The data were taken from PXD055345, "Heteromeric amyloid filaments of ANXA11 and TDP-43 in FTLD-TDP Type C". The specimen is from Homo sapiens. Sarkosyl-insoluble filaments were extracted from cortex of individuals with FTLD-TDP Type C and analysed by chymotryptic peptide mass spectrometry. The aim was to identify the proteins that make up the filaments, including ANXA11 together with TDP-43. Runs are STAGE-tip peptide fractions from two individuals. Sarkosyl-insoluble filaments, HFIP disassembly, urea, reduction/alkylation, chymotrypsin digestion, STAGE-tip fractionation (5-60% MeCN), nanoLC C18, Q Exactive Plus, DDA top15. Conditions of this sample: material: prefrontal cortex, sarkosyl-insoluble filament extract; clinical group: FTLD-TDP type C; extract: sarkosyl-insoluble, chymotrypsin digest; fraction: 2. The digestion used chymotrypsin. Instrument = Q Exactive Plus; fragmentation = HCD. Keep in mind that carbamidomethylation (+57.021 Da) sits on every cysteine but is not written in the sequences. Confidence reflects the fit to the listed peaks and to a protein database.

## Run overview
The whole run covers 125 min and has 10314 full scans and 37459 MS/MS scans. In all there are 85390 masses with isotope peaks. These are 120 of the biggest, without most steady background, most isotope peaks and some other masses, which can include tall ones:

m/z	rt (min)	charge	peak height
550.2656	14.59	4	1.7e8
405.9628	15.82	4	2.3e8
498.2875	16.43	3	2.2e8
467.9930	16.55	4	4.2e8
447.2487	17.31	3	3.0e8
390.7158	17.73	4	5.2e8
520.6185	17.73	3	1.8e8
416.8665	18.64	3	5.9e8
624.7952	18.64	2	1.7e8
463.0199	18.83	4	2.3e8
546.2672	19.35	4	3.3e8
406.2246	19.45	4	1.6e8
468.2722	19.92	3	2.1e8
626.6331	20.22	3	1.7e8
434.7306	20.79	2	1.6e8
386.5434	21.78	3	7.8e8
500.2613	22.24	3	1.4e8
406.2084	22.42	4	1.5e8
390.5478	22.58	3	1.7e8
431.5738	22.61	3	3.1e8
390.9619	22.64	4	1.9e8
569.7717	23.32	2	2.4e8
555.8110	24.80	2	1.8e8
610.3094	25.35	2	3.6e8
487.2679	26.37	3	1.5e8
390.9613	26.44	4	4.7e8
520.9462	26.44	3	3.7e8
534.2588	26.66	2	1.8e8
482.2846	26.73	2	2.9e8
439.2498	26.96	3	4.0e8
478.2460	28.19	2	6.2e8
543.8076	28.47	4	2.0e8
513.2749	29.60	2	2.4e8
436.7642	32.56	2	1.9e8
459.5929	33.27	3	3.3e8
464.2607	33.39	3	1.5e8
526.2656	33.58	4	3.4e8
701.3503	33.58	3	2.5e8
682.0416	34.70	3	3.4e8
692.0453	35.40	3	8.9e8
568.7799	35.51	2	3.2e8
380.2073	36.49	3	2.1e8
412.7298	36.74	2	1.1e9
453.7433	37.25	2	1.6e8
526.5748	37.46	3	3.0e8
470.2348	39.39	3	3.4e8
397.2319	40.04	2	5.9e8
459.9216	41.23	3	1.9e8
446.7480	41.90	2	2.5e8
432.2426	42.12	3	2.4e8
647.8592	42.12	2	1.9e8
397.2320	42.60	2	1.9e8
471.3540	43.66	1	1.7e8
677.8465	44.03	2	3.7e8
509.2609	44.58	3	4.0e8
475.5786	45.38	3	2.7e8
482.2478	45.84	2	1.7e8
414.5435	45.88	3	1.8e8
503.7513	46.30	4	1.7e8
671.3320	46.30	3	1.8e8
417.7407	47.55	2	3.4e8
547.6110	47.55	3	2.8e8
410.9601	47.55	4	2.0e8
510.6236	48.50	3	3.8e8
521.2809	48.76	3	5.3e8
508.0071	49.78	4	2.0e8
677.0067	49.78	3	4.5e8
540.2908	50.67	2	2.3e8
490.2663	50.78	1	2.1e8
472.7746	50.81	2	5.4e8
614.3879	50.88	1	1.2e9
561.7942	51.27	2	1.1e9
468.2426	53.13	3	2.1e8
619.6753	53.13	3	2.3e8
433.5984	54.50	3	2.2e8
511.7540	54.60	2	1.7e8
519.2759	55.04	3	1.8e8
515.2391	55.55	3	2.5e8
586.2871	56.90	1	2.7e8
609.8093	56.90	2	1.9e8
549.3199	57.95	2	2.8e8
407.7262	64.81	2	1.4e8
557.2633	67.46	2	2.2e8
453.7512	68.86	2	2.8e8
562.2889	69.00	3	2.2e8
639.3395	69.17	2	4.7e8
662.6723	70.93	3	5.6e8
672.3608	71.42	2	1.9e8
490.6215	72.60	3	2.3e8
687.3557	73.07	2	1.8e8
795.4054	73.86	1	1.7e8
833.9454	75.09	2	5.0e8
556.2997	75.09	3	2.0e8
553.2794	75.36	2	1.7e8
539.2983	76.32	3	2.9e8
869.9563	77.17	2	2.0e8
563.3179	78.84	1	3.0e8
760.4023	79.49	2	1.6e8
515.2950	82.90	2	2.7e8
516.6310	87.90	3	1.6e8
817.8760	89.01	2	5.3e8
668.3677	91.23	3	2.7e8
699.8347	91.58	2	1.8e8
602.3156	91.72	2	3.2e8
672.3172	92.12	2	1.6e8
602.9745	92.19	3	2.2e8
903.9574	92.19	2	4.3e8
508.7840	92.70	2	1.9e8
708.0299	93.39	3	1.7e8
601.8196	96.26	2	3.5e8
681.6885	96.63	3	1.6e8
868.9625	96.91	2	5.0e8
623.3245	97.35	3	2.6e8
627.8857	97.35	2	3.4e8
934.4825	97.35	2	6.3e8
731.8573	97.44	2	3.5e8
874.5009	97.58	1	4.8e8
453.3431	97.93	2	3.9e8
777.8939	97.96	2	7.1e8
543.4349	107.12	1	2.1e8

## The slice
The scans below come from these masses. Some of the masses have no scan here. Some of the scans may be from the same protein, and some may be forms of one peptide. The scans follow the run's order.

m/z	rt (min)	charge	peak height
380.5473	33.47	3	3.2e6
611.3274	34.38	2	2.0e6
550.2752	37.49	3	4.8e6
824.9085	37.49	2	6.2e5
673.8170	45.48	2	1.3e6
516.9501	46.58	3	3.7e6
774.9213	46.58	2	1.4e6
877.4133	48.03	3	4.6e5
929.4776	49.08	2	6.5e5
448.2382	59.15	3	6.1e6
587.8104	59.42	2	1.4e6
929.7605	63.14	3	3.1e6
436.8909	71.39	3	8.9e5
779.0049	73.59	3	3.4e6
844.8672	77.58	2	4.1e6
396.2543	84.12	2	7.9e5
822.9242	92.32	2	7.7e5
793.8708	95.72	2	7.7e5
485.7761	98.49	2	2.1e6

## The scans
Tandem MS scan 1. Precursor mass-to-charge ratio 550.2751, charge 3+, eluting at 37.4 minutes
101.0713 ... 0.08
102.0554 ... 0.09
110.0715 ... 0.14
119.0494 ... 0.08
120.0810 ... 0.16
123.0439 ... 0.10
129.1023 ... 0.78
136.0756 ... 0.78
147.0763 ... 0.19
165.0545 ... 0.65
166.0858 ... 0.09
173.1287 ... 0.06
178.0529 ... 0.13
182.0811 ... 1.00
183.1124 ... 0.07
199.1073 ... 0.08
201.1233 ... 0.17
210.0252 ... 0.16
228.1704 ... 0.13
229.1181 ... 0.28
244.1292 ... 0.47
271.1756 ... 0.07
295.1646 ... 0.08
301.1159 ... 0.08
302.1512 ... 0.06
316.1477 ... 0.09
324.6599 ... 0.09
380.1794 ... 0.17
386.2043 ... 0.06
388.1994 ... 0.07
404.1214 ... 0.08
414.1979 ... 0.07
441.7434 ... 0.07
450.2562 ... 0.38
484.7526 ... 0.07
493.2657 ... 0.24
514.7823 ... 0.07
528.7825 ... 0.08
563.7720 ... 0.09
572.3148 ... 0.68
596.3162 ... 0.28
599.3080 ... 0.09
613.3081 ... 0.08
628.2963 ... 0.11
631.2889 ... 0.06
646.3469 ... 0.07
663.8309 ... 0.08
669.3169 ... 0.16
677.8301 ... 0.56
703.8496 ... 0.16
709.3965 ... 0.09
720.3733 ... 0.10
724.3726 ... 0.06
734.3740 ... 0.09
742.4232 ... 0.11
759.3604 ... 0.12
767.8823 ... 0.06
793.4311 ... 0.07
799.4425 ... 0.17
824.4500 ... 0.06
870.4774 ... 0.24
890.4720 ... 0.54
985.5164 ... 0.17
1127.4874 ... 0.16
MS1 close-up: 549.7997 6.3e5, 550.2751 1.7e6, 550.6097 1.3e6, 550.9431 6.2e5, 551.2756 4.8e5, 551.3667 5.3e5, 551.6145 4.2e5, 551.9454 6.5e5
What each peak is:
y1 182.0811
y2 295.1646
y6 793.4311
y7 890.4720
b2 228.1704
b3 388.1994
b5 631.2889
b5 2+ 316.1477
b6 2+ 380.1794
b9 2+ 563.7720
b10 2+ 613.3081
b11 2+ 677.8301
b12 2+ 734.3740
b11-NH3 2+ 669.3169
int. CNE 404.1214
int. PNRVE 596.3162
int. PNRVEI 709.3965
Q immonium 101.0713
E immonium 102.0554
Y immonium 136.0756
First choice: VKCNEQPNRVEIY (almost certain, 99%)

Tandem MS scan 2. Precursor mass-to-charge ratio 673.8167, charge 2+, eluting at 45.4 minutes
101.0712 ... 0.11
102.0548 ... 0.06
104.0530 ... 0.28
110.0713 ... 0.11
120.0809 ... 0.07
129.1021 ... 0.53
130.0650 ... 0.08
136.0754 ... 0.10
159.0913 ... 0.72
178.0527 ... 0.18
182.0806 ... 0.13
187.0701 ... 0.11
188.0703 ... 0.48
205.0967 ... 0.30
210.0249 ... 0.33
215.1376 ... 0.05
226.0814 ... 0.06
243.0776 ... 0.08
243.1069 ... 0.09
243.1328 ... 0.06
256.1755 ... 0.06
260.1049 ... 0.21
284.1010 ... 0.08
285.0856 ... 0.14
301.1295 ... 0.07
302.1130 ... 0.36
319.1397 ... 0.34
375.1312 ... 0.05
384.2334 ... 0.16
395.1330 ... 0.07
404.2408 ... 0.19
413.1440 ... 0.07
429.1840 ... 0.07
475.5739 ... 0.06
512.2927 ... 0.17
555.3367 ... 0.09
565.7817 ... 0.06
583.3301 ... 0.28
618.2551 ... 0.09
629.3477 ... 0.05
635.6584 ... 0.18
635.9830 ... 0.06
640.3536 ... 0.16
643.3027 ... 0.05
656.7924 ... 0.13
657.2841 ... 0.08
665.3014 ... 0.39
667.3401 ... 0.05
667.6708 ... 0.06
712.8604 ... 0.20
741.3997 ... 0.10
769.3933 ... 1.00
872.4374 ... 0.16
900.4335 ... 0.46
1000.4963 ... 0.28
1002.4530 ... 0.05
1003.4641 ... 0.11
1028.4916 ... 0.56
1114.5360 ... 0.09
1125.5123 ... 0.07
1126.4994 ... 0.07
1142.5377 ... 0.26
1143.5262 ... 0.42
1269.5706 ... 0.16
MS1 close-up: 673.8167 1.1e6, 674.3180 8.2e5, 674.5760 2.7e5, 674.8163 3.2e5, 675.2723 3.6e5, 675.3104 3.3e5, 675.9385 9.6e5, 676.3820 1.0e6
What each peak is:
y1 205.0967
y2 319.1397
b2 256.1755
b3 384.2334
b4 512.2927
b5 583.3301
b6 640.3536
b7 769.3933
b8 900.4335
b9 1028.4916
b10 1142.5377
y2-H2O 301.1295
y2-NH3 302.1130
y3-H2O 429.1840
b10-NH3 1125.5123
a5 555.3367
a7 741.3997
a8 872.4374
a9 1000.4963
a10 1114.5360
parent-NH3 2+ 665.3014
int. GE 187.0701
int. QN 243.1069
int. MQ 260.1049
Q immonium 101.0712
E immonium 102.0548
M immonium 104.0530
W immonium 159.0913
First choice: RVQQAGEMQNW (almost certain, 99%)

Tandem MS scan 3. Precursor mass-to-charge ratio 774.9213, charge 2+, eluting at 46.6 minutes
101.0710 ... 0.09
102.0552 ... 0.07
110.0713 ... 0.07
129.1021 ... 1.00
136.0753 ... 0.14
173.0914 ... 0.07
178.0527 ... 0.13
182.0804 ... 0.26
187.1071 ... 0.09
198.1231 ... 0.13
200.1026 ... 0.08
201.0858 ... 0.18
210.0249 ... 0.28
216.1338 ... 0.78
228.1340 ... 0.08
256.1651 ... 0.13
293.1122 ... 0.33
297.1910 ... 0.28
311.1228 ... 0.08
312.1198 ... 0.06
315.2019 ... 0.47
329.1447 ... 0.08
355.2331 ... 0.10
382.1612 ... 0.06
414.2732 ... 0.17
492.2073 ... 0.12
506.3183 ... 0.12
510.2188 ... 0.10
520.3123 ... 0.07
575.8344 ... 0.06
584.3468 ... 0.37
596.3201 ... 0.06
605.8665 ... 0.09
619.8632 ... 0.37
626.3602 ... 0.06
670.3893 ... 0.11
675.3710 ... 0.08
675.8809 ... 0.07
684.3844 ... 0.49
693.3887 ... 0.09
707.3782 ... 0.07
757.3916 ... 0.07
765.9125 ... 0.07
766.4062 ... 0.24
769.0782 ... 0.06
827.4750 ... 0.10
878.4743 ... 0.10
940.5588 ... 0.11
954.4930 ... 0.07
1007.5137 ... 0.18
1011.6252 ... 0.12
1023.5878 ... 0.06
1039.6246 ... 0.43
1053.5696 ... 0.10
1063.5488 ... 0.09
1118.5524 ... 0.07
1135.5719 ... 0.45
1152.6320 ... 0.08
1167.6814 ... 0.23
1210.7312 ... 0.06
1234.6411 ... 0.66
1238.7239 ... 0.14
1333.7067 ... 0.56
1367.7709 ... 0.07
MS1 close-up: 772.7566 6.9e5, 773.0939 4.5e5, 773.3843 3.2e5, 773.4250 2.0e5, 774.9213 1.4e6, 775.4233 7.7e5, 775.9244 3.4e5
What each peak is:
y1 182.0804
y2 311.1228
y3 382.1612
y4 510.2188
y7 878.4743
y8 1007.5137
y9 1135.5719
y10 1234.6411
y11 1333.7067
b2 216.1338
b3 315.2019
b4 414.2732
b7 827.4750
b8 940.5588
b9 1039.6246
b9 2+ 520.3123
b10 1167.6814
b10 2+ 584.3468
b11 1238.7239
b11 2+ 619.8632
b12 1367.7709
b12 2+ 684.3844
y2-H2O 293.1122
y4-H2O 492.2073
y9-NH3 1118.5524
b2-H2O 198.1231
b3-H2O 297.1910
b10-NH3 2+ 575.8344
a9 1011.6252
a11 1210.7312
parent-H2O 2+ 765.9125
parent-NH3 2+ 766.4062
int. AE-CO 173.0914
int. QA 200.1026
int. AE 201.0858
int. VQ 228.1340
int. QAE 329.1447
Q immonium 101.0710
E immonium 102.0552
Y immonium 136.0753
First choice: SKVVQERLVQAEY (almost certain, 99%)

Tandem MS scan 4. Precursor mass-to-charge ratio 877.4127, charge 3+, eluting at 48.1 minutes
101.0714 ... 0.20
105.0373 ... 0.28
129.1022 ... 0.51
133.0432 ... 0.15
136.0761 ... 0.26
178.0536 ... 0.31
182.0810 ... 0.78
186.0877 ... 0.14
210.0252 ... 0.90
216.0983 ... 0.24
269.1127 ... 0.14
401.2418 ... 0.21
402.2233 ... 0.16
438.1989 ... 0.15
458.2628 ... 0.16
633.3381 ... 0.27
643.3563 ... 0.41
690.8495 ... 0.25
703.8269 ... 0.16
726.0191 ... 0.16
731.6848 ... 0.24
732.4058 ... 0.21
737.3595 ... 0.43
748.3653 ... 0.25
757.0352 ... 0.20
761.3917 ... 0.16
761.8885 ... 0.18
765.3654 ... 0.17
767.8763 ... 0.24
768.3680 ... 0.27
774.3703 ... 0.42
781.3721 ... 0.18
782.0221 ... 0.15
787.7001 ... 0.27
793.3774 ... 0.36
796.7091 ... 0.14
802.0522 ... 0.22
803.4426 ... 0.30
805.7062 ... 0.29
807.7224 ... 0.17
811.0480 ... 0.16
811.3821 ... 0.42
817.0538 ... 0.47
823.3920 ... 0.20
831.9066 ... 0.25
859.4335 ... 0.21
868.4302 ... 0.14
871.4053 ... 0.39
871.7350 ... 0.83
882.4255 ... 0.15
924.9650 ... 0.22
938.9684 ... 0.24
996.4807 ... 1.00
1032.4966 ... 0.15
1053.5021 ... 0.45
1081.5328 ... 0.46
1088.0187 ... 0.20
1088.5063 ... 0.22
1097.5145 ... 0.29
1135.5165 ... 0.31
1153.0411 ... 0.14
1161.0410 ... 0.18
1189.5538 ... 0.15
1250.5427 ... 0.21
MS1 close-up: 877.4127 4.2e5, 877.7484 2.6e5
What each peak is:
y1 182.0810
y4 438.1989
y12 2+ 690.8495
y13 2+ 748.3653
b5 633.3381
b6 732.4058
b7 803.4426
b7 2+ 402.2233
b10 1135.5165
b11 1250.5427
b12 2+ 703.8269
b13 2+ 767.8763
b14 2+ 831.9066
b15 2+ 882.4255
b16 2+ 938.9684
b17 2+ 996.4807
b18 2+ 1053.5021
b20 2+ 1161.0410
b21 2+ 1189.5538
b14-NH3 2+ 823.3920
b19-H2O 2+ 1088.0187
b19-NH3 2+ 1088.5063
parent-H2O 3+ 871.4053
parent-NH3 3+ 871.7350
int. QG 186.0877
int. SQ 216.0983
Q immonium 101.0714
C(cam) immonium 133.0432
Y immonium 136.0761
First choice: RYLAEVACGDDRKQTIDNSQGAY (almost certain, 99%)

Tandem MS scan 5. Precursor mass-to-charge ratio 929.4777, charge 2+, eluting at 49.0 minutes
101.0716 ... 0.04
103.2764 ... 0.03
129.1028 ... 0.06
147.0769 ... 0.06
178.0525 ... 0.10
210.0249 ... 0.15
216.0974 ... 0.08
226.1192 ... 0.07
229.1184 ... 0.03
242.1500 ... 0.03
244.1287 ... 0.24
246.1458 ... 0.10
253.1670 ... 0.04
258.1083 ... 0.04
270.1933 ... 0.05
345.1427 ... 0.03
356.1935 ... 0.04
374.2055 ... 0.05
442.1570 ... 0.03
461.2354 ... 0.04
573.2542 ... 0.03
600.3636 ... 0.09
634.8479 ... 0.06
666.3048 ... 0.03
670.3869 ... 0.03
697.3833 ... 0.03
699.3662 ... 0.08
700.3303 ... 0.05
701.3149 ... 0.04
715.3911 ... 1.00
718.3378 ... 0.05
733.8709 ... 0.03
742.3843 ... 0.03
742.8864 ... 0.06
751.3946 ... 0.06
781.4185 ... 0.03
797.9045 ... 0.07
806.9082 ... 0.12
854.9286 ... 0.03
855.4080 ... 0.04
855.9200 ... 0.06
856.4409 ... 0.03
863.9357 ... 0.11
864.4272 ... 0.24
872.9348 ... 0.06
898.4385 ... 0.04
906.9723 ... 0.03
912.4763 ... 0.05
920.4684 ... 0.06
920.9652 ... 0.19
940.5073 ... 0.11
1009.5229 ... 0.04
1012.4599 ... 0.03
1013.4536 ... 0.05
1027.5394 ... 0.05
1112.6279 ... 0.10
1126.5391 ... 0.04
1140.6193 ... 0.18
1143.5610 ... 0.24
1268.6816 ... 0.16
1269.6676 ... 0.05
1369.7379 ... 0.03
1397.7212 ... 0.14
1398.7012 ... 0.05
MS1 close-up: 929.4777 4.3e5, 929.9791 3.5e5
What each peak is:
y2 246.1458
y3 374.2055
y4 461.2354
y6 718.3378
y10 1143.5610
y15 2+ 872.9348
b2 270.1933
b5 600.3636
b6 715.3911
b8 940.5073
b9 1027.5394
b10 1140.6193
b11 1268.6816
b11 2+ 634.8479
b12 1397.7212
b12 2+ 699.3662
b13 2+ 742.8864
b14 2+ 806.9082
b15 2+ 863.9357
y2-NH3 229.1184
y3-H2O 356.1935
y5-NH3 573.2542
y6-H2O 700.3303
y6-NH3 701.3149
y10-NH3 1126.5391
y15-NH3 2+ 864.4272
b2-NH3 253.1670
b6-H2O 697.3833
b9-H2O 1009.5229
b13-H2O 2+ 733.8709
b14-H2O 2+ 797.9045
b15-H2O 2+ 854.9286
b15-NH3 2+ 855.4080
a10 1112.6279
a12 1369.7379
parent-H2O 2+ 920.4684
parent-NH3 2+ 920.9652
int. QS 216.0974
int. PQ 226.1192
int. IQ 242.1500
int. QE 258.1083
int. QES 345.1427
Q immonium 101.0716
First choice: LRKMADPQSIQESQNL (almost certain, 99%)

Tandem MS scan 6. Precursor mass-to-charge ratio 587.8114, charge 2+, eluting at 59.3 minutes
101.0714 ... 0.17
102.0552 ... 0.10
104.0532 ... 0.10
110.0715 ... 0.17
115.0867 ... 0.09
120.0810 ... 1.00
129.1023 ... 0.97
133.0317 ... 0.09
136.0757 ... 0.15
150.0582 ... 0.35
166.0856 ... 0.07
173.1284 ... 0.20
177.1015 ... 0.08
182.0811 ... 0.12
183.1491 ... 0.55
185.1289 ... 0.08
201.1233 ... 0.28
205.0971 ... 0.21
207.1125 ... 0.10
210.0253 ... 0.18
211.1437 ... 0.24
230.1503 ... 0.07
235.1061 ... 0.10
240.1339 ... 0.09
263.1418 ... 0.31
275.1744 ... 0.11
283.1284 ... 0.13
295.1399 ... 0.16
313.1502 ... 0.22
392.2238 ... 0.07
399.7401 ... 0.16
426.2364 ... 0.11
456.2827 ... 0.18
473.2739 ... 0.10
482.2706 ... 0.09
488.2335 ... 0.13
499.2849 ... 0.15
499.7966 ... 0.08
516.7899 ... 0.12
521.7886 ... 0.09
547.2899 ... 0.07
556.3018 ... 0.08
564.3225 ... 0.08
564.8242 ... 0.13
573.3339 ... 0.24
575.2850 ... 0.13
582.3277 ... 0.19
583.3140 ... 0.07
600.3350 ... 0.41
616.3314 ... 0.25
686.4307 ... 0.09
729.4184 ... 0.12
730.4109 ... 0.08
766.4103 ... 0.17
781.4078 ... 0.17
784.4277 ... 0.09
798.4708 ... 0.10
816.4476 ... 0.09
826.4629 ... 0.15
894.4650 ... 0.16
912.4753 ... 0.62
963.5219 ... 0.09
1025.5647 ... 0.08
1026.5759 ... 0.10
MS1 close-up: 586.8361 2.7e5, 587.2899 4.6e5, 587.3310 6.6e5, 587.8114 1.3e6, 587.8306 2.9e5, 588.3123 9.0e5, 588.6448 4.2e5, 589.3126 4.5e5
What each peak is:
y1 150.0582
y2 263.1418
y5 575.2850
b4 499.2849
b5 600.3350
b7 784.4277
b8 912.4753
b9 1025.5647
b2-H2O 240.1339
b5-H2O 582.3277
b5-NH3 583.3140
b7-H2O 766.4103
b8-H2O 894.4650
a2 230.1503
int. PSQ-H2O 295.1399
int. PSQ 313.1502
int. PSQI 426.2364
Q immonium 101.0714
E immonium 102.0552
M immonium 104.0532
b9 M+1 1026.5759
First choice: KEQLTPSQIM (almost certain, 99%)

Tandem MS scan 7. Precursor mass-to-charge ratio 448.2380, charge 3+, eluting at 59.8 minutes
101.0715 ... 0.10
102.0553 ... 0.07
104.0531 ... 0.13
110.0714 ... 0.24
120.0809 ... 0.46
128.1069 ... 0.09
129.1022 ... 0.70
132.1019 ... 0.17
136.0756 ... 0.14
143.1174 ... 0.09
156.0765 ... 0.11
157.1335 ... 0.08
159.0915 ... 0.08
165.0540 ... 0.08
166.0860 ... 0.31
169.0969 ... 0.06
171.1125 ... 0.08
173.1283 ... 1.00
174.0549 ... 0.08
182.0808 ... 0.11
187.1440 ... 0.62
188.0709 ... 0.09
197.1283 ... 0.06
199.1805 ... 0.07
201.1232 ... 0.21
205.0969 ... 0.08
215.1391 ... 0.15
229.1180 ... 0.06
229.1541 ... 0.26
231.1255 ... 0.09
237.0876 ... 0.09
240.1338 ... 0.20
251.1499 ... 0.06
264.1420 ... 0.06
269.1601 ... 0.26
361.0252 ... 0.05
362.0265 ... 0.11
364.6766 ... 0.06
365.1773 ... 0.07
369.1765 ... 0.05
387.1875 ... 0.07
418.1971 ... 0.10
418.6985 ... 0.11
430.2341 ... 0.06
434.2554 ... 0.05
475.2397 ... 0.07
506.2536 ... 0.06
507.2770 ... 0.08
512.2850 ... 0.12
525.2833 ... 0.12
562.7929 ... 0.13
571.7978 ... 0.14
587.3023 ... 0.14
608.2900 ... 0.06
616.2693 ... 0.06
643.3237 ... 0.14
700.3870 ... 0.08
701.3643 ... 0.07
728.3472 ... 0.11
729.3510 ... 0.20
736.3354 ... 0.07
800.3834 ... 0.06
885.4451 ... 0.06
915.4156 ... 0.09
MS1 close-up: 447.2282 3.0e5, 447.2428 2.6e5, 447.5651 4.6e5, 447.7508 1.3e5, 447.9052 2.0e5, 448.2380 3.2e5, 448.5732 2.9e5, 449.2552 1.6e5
What each peak is:
y1 132.1019
y2 269.1601
y4 512.2850
y5 643.3237
y7 885.4451
y8 2+ 507.2770
y9 2+ 571.7978
b2 201.1232
b5 587.3023
b6 700.3870
y2-H2O 251.1499
y9-H2O 2+ 562.7929
a2 173.1283
int. EKE-H2O 369.1765
int. EKE 387.1875
E immonium 102.0553
M immonium 104.0531
H immonium 110.0714
First choice: SLEKEIMDKHL (almost certain, 99%)

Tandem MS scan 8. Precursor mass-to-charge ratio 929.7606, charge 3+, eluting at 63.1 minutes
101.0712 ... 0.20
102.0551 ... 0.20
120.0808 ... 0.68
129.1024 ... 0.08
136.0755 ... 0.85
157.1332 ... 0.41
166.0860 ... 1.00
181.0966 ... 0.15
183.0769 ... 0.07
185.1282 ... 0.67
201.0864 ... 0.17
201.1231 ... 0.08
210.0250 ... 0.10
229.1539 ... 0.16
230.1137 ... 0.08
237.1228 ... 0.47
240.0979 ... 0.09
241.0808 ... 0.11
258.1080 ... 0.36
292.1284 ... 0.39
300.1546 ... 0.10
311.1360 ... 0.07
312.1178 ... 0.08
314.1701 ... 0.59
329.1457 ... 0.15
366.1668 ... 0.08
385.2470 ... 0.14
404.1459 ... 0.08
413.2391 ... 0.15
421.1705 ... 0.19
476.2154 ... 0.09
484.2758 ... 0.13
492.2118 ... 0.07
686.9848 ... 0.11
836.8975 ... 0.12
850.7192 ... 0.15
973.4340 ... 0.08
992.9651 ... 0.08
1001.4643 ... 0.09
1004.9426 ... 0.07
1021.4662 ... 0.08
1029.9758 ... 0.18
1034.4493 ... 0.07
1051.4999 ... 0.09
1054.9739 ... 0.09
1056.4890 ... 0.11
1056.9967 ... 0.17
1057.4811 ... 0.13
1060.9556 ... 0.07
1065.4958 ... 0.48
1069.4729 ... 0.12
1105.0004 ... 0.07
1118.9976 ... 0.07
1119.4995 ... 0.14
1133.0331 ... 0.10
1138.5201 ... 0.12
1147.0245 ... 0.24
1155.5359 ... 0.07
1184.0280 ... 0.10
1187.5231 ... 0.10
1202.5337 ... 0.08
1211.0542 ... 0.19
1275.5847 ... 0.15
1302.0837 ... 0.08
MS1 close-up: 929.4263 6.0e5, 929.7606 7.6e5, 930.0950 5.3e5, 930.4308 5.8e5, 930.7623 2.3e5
What each peak is:
y1 166.0860
y2 237.1228
y3 366.1668
y21 2+ 1187.5231
b2 185.1282
b3 314.1701
b4 413.2391
b5 484.2758
b15 2+ 836.8975
b18 2+ 1001.4643
b19 2+ 1029.9758
b20 2+ 1065.4958
b21 2+ 1147.0245
b22 2+ 1211.0542
b23 2+ 1275.5847
y4-H2O 476.2154
b10-H2O 1069.4729
b19-NH3 2+ 1021.4662
b20-H2O 2+ 1056.4890
b21-NH3 2+ 1138.5201
b22-NH3 2+ 1202.5337
b24-H2O 2+ 1302.0837
a2 157.1332
a4 385.2470
int. AE-H2O 183.0769
int. AE 201.0864
int. QT 230.1137
int. QE-H2O 240.0979
int. QE 258.1080
int. YQ 292.1284
int. AEV 300.1546
int. QEA-H2O 311.1360
int. QEA 329.1457
int. YQE 421.1705
int. AYQE 492.2118
Q immonium 101.0712
E immonium 102.0551
F immonium 120.0808
Y immonium 136.0755
b20-H2O 2+ M+1 1056.9967
First choice: LAEVACGDDRKQTIDNSQGAYQEAF with an M+1 precursor (almost certain, 99%)

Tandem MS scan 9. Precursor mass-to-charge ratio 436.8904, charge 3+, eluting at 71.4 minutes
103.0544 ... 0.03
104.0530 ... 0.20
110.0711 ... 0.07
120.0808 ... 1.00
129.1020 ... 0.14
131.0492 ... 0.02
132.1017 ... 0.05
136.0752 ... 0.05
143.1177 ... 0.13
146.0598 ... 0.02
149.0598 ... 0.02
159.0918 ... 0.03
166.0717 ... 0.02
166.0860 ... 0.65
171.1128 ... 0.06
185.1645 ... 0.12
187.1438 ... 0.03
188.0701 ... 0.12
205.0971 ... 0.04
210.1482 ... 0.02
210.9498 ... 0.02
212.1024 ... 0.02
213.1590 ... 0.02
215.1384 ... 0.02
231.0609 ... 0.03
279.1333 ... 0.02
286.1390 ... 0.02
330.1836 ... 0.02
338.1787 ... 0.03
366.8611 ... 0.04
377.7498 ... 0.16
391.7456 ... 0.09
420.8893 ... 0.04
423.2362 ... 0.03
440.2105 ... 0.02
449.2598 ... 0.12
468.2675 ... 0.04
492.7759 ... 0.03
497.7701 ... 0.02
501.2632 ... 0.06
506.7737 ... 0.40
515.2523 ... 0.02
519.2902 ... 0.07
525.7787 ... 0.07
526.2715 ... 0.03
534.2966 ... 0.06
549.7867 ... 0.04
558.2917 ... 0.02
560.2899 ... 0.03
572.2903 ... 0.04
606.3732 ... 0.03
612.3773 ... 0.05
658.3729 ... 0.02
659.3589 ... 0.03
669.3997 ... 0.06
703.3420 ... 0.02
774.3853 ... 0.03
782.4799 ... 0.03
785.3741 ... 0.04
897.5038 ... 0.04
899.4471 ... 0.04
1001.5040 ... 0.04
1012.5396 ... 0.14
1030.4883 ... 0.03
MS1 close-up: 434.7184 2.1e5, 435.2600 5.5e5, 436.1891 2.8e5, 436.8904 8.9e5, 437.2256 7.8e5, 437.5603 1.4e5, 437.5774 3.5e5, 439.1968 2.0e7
What each peak is:
y1 166.0860
b5 612.3773
b6 669.3997
b7 782.4799
b7 2+ 391.7456
b8 897.5038
b8 2+ 449.2598
b9 1012.5396
b9 2+ 506.7737
b10 2+ 572.2903
b9-H2O 2+ 497.7701
int. GI-CO 143.1177
int. GI 171.1128
int. DD 231.0609
int. EVG 286.1390
M immonium 104.0530
F immonium 120.0808
First choice: VKREVGIDDMF (almost certain, 99%)

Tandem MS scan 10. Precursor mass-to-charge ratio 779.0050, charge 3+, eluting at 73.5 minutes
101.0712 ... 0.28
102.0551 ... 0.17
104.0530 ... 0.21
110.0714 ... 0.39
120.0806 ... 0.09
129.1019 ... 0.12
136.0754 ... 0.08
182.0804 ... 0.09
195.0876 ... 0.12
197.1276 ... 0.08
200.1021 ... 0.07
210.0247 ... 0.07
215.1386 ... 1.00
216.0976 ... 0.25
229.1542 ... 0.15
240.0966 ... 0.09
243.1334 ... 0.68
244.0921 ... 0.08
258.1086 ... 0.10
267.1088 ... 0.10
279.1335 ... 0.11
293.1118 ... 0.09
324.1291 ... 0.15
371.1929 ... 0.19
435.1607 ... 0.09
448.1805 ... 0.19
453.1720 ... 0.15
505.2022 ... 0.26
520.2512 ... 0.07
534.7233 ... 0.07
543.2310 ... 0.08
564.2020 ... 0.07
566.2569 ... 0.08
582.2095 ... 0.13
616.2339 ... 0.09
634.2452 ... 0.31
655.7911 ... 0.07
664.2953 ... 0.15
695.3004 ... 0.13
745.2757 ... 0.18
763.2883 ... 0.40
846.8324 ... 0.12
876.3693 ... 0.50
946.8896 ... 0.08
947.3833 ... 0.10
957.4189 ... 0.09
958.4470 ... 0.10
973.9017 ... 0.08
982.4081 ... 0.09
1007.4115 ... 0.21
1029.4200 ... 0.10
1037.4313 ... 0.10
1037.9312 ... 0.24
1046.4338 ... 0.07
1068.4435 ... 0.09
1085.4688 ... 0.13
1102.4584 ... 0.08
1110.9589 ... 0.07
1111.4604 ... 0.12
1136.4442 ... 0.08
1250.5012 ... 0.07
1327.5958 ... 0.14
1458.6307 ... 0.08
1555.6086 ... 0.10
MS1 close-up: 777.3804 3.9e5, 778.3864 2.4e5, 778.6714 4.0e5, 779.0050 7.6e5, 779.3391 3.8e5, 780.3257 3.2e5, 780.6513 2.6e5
What each peak is:
y1 182.0804
y3 448.1805
y4 505.2022
y5 634.2452
y6 763.2883
y7 876.3693
y8 1007.4115
y9 1136.4442
y10 1250.5012
y13 1555.6086
y14 2+ 846.8324
y16 2+ 946.8896
y17 2+ 982.4081
y18 2+ 1046.4338
y19 2+ 1110.9589
b2 243.1334
b3 371.1929
b12 1327.5958
b12 2+ 664.2953
b13 1458.6307
y2-H2O 293.1118
y5-H2O 616.2339
y6-H2O 745.2757
y17-NH3 2+ 973.9017
y18-H2O 2+ 1037.4313
y18-NH3 2+ 1037.9312
b12-NH3 2+ 655.7911
b19-NH3 2+ 1068.4435
a2 215.1386
int. GH 195.0876
int. QA 200.1021
int. NE-CO 216.0976
int. EQ-H2O 240.0966
int. NE 244.0921
int. EQ 258.1086
int. HE 267.1088
int. EGH 324.1291
int. EEGH 453.1720
Q immonium 101.0712
E immonium 102.0551
M immonium 104.0530
H immonium 110.0714
Y immonium 136.0754
y16 2+ M+1 947.3833
y19 2+ M+1 1111.4604
First choice: IEQATVHSSMNEMLEEGHEY with an M+1 precursor (almost certain, 99%)

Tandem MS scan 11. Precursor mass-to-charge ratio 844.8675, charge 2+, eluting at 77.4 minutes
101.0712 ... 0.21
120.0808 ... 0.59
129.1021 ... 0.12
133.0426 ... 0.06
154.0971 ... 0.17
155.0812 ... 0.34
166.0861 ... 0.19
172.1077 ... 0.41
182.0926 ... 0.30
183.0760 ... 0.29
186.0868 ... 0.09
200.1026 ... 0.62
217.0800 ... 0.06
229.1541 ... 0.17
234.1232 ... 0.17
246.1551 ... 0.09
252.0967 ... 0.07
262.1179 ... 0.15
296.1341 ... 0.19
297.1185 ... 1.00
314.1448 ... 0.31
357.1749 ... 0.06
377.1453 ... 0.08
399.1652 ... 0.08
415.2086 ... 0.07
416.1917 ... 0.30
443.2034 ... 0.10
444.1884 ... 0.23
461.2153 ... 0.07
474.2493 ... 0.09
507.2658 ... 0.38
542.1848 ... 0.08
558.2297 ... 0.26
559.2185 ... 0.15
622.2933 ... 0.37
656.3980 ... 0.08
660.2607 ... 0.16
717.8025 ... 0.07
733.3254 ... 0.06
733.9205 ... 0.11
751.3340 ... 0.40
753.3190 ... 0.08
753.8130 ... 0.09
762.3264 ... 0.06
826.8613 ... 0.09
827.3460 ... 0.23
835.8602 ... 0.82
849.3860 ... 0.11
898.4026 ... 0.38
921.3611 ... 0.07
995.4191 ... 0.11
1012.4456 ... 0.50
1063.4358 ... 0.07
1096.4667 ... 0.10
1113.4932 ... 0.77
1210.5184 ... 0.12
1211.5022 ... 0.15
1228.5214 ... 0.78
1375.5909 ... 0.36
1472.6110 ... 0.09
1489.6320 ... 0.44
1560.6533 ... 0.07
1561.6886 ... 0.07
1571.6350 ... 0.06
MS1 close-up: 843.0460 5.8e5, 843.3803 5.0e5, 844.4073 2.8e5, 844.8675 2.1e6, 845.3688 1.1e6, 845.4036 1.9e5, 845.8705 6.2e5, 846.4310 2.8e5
What each peak is:
y1 166.0861
y4 507.2658
y5 622.2933
y6 751.3340
y7 898.4026
y8 1012.4456
y9 1113.4932
y10 1228.5214
y11 1375.5909
y12 1489.6320
b2 200.1026
b3 314.1448
b4 461.2153
b13 2+ 762.3264
y6-H2O 733.3254
y8-NH3 995.4191
y9-NH3 1096.4667
y10-H2O 1210.5184
y10-NH3 1211.5022
y12-NH3 1472.6110
b2-H2O 182.0926
b2-NH3 183.0760
b3-H2O 296.1341
b3-NH3 297.1185
b4-H2O 443.2034
b4-NH3 444.1884
b5-H2O 558.2297
b5-NH3 559.2185
b6-NH3 660.2607
b12-H2O 2+ 717.8025
b13-H2O 2+ 753.3190
b13-NH3 2+ 753.8130
a1 101.0712
a2 172.1077
parent-H2O 2+ 835.8602
int. AN 186.0868
int. DT 217.0800
int. NF-CO 234.1232
int. NF 262.1179
int. NFD 377.1453
F immonium 120.0808
First choice: QANFDTNFEDRNAF (almost certain, 99%)

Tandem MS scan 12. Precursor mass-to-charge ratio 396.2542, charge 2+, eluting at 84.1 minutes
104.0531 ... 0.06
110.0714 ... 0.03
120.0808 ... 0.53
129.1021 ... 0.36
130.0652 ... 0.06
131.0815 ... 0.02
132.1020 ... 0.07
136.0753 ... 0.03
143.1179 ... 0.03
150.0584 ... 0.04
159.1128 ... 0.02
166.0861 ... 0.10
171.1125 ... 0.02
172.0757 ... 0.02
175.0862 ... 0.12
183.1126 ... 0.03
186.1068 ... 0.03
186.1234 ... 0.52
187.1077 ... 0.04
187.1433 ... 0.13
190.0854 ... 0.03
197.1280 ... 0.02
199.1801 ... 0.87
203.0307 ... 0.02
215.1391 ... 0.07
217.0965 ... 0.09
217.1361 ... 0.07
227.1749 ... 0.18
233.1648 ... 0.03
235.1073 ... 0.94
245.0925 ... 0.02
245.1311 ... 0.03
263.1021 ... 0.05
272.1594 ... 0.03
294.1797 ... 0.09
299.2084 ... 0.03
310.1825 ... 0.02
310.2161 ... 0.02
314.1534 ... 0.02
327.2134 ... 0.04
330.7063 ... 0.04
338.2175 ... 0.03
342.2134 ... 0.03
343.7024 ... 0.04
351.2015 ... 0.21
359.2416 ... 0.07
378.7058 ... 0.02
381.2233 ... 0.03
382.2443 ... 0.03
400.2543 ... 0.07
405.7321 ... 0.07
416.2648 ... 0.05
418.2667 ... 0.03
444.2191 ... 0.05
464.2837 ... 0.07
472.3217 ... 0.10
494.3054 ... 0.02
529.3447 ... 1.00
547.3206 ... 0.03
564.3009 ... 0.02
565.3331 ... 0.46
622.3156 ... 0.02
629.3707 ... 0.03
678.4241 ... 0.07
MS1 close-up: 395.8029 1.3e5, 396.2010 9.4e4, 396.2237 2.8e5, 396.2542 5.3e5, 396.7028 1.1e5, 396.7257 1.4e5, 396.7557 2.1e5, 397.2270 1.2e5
What each peak is:
y1 166.0861
y2 294.1797
y3 351.2015
y4 464.2837
y5 565.3331
b2 227.1749
y5-H2O 547.3206
y6-H2O 2+ 330.7063
a2 199.1801
int. TLG 272.1594
int. LGK 299.2084
int. TLGK 400.2543
F immonium 120.0808
First choice: LLTLGKF (more likely than not, 70%); or LITLGKF (less likely, 25%)

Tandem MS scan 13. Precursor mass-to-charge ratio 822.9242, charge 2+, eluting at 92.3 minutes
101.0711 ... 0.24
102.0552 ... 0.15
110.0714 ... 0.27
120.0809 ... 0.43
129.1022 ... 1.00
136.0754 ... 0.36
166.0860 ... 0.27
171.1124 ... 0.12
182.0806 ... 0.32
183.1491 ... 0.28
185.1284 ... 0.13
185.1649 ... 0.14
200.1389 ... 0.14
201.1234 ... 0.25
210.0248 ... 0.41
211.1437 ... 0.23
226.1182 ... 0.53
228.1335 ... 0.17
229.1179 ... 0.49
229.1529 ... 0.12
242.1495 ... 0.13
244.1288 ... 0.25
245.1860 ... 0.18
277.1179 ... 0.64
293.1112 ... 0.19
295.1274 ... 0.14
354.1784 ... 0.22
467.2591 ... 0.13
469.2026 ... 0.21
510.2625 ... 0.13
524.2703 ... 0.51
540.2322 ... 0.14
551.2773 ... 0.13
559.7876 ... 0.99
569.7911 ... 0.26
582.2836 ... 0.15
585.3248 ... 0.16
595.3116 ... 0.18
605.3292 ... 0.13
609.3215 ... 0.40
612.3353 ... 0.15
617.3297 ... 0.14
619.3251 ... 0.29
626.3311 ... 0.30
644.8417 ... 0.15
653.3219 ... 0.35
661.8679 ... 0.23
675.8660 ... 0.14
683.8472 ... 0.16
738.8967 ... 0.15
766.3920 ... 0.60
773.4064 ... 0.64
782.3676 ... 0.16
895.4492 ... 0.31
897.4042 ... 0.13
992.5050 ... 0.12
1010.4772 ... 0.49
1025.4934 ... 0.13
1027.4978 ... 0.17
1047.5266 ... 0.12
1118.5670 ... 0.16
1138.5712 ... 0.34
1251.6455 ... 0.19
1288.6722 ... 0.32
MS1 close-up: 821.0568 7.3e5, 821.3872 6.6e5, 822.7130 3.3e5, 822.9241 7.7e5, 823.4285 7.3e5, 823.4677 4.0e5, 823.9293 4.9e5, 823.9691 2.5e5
What each peak is:
y1 166.0860
y2 295.1274
y13 2+ 766.3920
b2 211.1437
b4 467.2591
b5 582.2836
b6 653.3219
b8 895.4492
b9 1010.4772
b10 1138.5712
b10 2+ 569.7911
b11 1251.6455
b11 2+ 626.3311
b12 2+ 675.8660
y2-H2O 277.1179
b11-H2O 2+ 617.3297
a2 183.1491
int. PQQ 354.1784
int. PQQD 469.2026
Q immonium 101.0711
E immonium 102.0552
F immonium 120.0809
First choice: IPQQDALEDKIVEF (almost certain, 99%)

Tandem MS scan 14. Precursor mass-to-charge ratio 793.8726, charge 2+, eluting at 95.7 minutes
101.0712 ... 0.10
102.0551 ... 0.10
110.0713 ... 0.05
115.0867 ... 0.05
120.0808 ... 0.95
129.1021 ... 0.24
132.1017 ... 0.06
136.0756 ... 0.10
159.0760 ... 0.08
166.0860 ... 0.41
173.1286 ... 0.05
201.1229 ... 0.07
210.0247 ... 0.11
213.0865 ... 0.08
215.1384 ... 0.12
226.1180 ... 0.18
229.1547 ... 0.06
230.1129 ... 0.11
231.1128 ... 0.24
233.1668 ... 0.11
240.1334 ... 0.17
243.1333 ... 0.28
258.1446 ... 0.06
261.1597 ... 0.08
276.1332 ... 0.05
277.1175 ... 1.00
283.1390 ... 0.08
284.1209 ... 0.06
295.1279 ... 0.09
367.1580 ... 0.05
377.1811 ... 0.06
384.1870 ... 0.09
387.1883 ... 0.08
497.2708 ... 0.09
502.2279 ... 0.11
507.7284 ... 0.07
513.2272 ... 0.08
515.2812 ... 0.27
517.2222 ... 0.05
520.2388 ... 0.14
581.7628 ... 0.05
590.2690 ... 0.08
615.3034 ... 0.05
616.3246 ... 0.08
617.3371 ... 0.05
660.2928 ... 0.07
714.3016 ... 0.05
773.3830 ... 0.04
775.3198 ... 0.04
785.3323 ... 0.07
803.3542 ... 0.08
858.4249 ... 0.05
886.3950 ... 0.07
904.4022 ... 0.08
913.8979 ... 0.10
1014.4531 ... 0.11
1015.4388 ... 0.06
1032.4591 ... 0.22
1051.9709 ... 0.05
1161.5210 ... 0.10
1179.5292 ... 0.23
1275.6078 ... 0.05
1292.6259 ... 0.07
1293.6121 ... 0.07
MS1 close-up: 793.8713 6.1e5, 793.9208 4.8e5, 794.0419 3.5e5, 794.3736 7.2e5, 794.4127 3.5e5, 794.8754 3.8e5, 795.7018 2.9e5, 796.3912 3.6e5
What each peak is:
y1 166.0860
y2 295.1279
b2 258.1446
b4 520.2388
b7 803.3542
b8 904.4022
b9 1032.4591
b10 1179.5292
b10 2+ 590.2690
y2-H2O 277.1175
b2-H2O 240.1334
b4-H2O 502.2279
b6-H2O 714.3016
b8-H2O 886.3950
b9-H2O 1014.4531
b9-NH3 1015.4388
b9-H2O 2+ 507.7284
b10-H2O 1161.5210
a1 102.0551
int. DP 213.0865
int. IE-CO 215.1384
int. TQ 230.1129
int. IE 243.1333
int. FI 261.1597
int. QF 276.1332
int. PDA 284.1209
int. TQF 377.1811
int. PDATQ 513.2272
int. PDATQF 660.2928
Q immonium 101.0712
F immonium 120.0808
First choice: EKFDPDATQFIEF (almost certain, 99%)

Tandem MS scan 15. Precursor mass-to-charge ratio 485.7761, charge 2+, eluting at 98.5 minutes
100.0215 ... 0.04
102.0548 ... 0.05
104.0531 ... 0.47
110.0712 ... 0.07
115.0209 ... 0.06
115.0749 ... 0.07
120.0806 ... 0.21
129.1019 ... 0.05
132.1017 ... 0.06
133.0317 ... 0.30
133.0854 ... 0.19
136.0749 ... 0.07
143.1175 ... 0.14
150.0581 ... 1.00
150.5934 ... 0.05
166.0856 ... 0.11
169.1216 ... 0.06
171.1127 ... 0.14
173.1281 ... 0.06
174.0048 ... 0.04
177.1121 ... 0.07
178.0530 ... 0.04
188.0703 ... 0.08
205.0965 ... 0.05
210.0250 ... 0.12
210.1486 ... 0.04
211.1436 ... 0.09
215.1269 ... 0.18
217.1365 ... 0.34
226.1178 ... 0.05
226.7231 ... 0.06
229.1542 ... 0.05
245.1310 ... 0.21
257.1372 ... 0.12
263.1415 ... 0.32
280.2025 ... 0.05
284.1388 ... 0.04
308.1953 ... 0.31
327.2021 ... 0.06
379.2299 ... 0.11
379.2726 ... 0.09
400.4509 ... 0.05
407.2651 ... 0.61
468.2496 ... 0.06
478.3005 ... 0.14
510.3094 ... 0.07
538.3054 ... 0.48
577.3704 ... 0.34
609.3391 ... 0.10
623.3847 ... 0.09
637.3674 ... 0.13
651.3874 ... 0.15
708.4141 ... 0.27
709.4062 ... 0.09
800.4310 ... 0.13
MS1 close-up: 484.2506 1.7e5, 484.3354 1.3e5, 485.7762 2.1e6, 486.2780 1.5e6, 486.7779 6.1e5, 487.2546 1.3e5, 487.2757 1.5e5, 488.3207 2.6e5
What each peak is:
y1 150.0581
y2 263.1415
y7 800.4310
b2 171.1127
b5 478.3005
b6 577.3704
b7 708.4141
y2-H2O 245.1310
a2 143.1175
int. PPL 308.1953
int. PPLV 407.2651
int. PPLVM 538.3054
int. PPLVML 651.3874
M immonium 104.0531
First choice: VAPPLVMLM (almost certain, 99%)

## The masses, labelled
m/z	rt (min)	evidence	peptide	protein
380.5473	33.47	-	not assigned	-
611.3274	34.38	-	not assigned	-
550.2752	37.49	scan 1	VKCNEQPNRVEIY	CYFIP2 (or a close relative)
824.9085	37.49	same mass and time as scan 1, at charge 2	VKCNEQPNRVEIY	CYFIP2 (or a close relative)
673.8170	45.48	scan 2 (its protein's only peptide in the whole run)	RVQQAGEMQNW	RTKN (rests on one peptide)
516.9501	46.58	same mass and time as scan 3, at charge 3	SKVVQERLVQAEY	PPT1
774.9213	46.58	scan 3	SKVVQERLVQAEY	PPT1
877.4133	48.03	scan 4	RYLAEVACGDDRKQTIDNSQGAY	YWHAQ
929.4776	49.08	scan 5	LRKMADPQSIQESQNL	CYFIP2 (or a close relative)
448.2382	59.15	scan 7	SLEKEIMDKHL	TFAM
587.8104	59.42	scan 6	KEQLTPSQIM	TFAM
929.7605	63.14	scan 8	LAEVACGDDRKQTIDNSQGAYQEAF with an M+1 precursor	YWHAQ
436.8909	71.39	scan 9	VKREVGIDDMF	SCN2A (or a close relative)
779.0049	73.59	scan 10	IEQATVHSSMNEMLEEGHEY with an M+1 precursor	CYFIP2
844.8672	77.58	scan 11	QANFDTNFEDRNAF	CYFIP2
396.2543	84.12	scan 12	LLTLGKF (I or L uncertain)	CYFIP2 (or a close relative)
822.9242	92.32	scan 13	IPQQDALEDKIVEF	FARP1
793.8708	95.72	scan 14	EKFDPDATQFIEF	SCN2A (or a close relative)
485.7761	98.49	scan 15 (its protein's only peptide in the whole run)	VAPPLVMLM	TMEM69 (rests on one peptide)

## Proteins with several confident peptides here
- Scans 1, 5, 10, 11 and 12: 5 peptides of Cytoplasmic FMR1-interacting protein 2 (CYFIP2, Q96F07). These scans cover residues 39-52, 60-79, 96-108, 158-164 and 195-210 of its 1278 residues. 3 of the peptides could also come from a close relative.
- Scans 4 and 8: 2 peptides of 14-3-3 protein theta (YWHAQ, P27348). These scans cover residues 127-153 of its 245 residues.
- Scans 6 and 7: 2 peptides of Transcription factor A, mitochondrial (TFAM, Q00059). These scans cover residues 118-138 of its 246 residues.
- Scans 9 and 14: 2 peptides of Sodium channel protein type 2 subunit alpha (SCN2A, Q99250). These scans cover residues 1685-1695 and 1803-1815 of its 2005 residues. Each could also come from a close relative.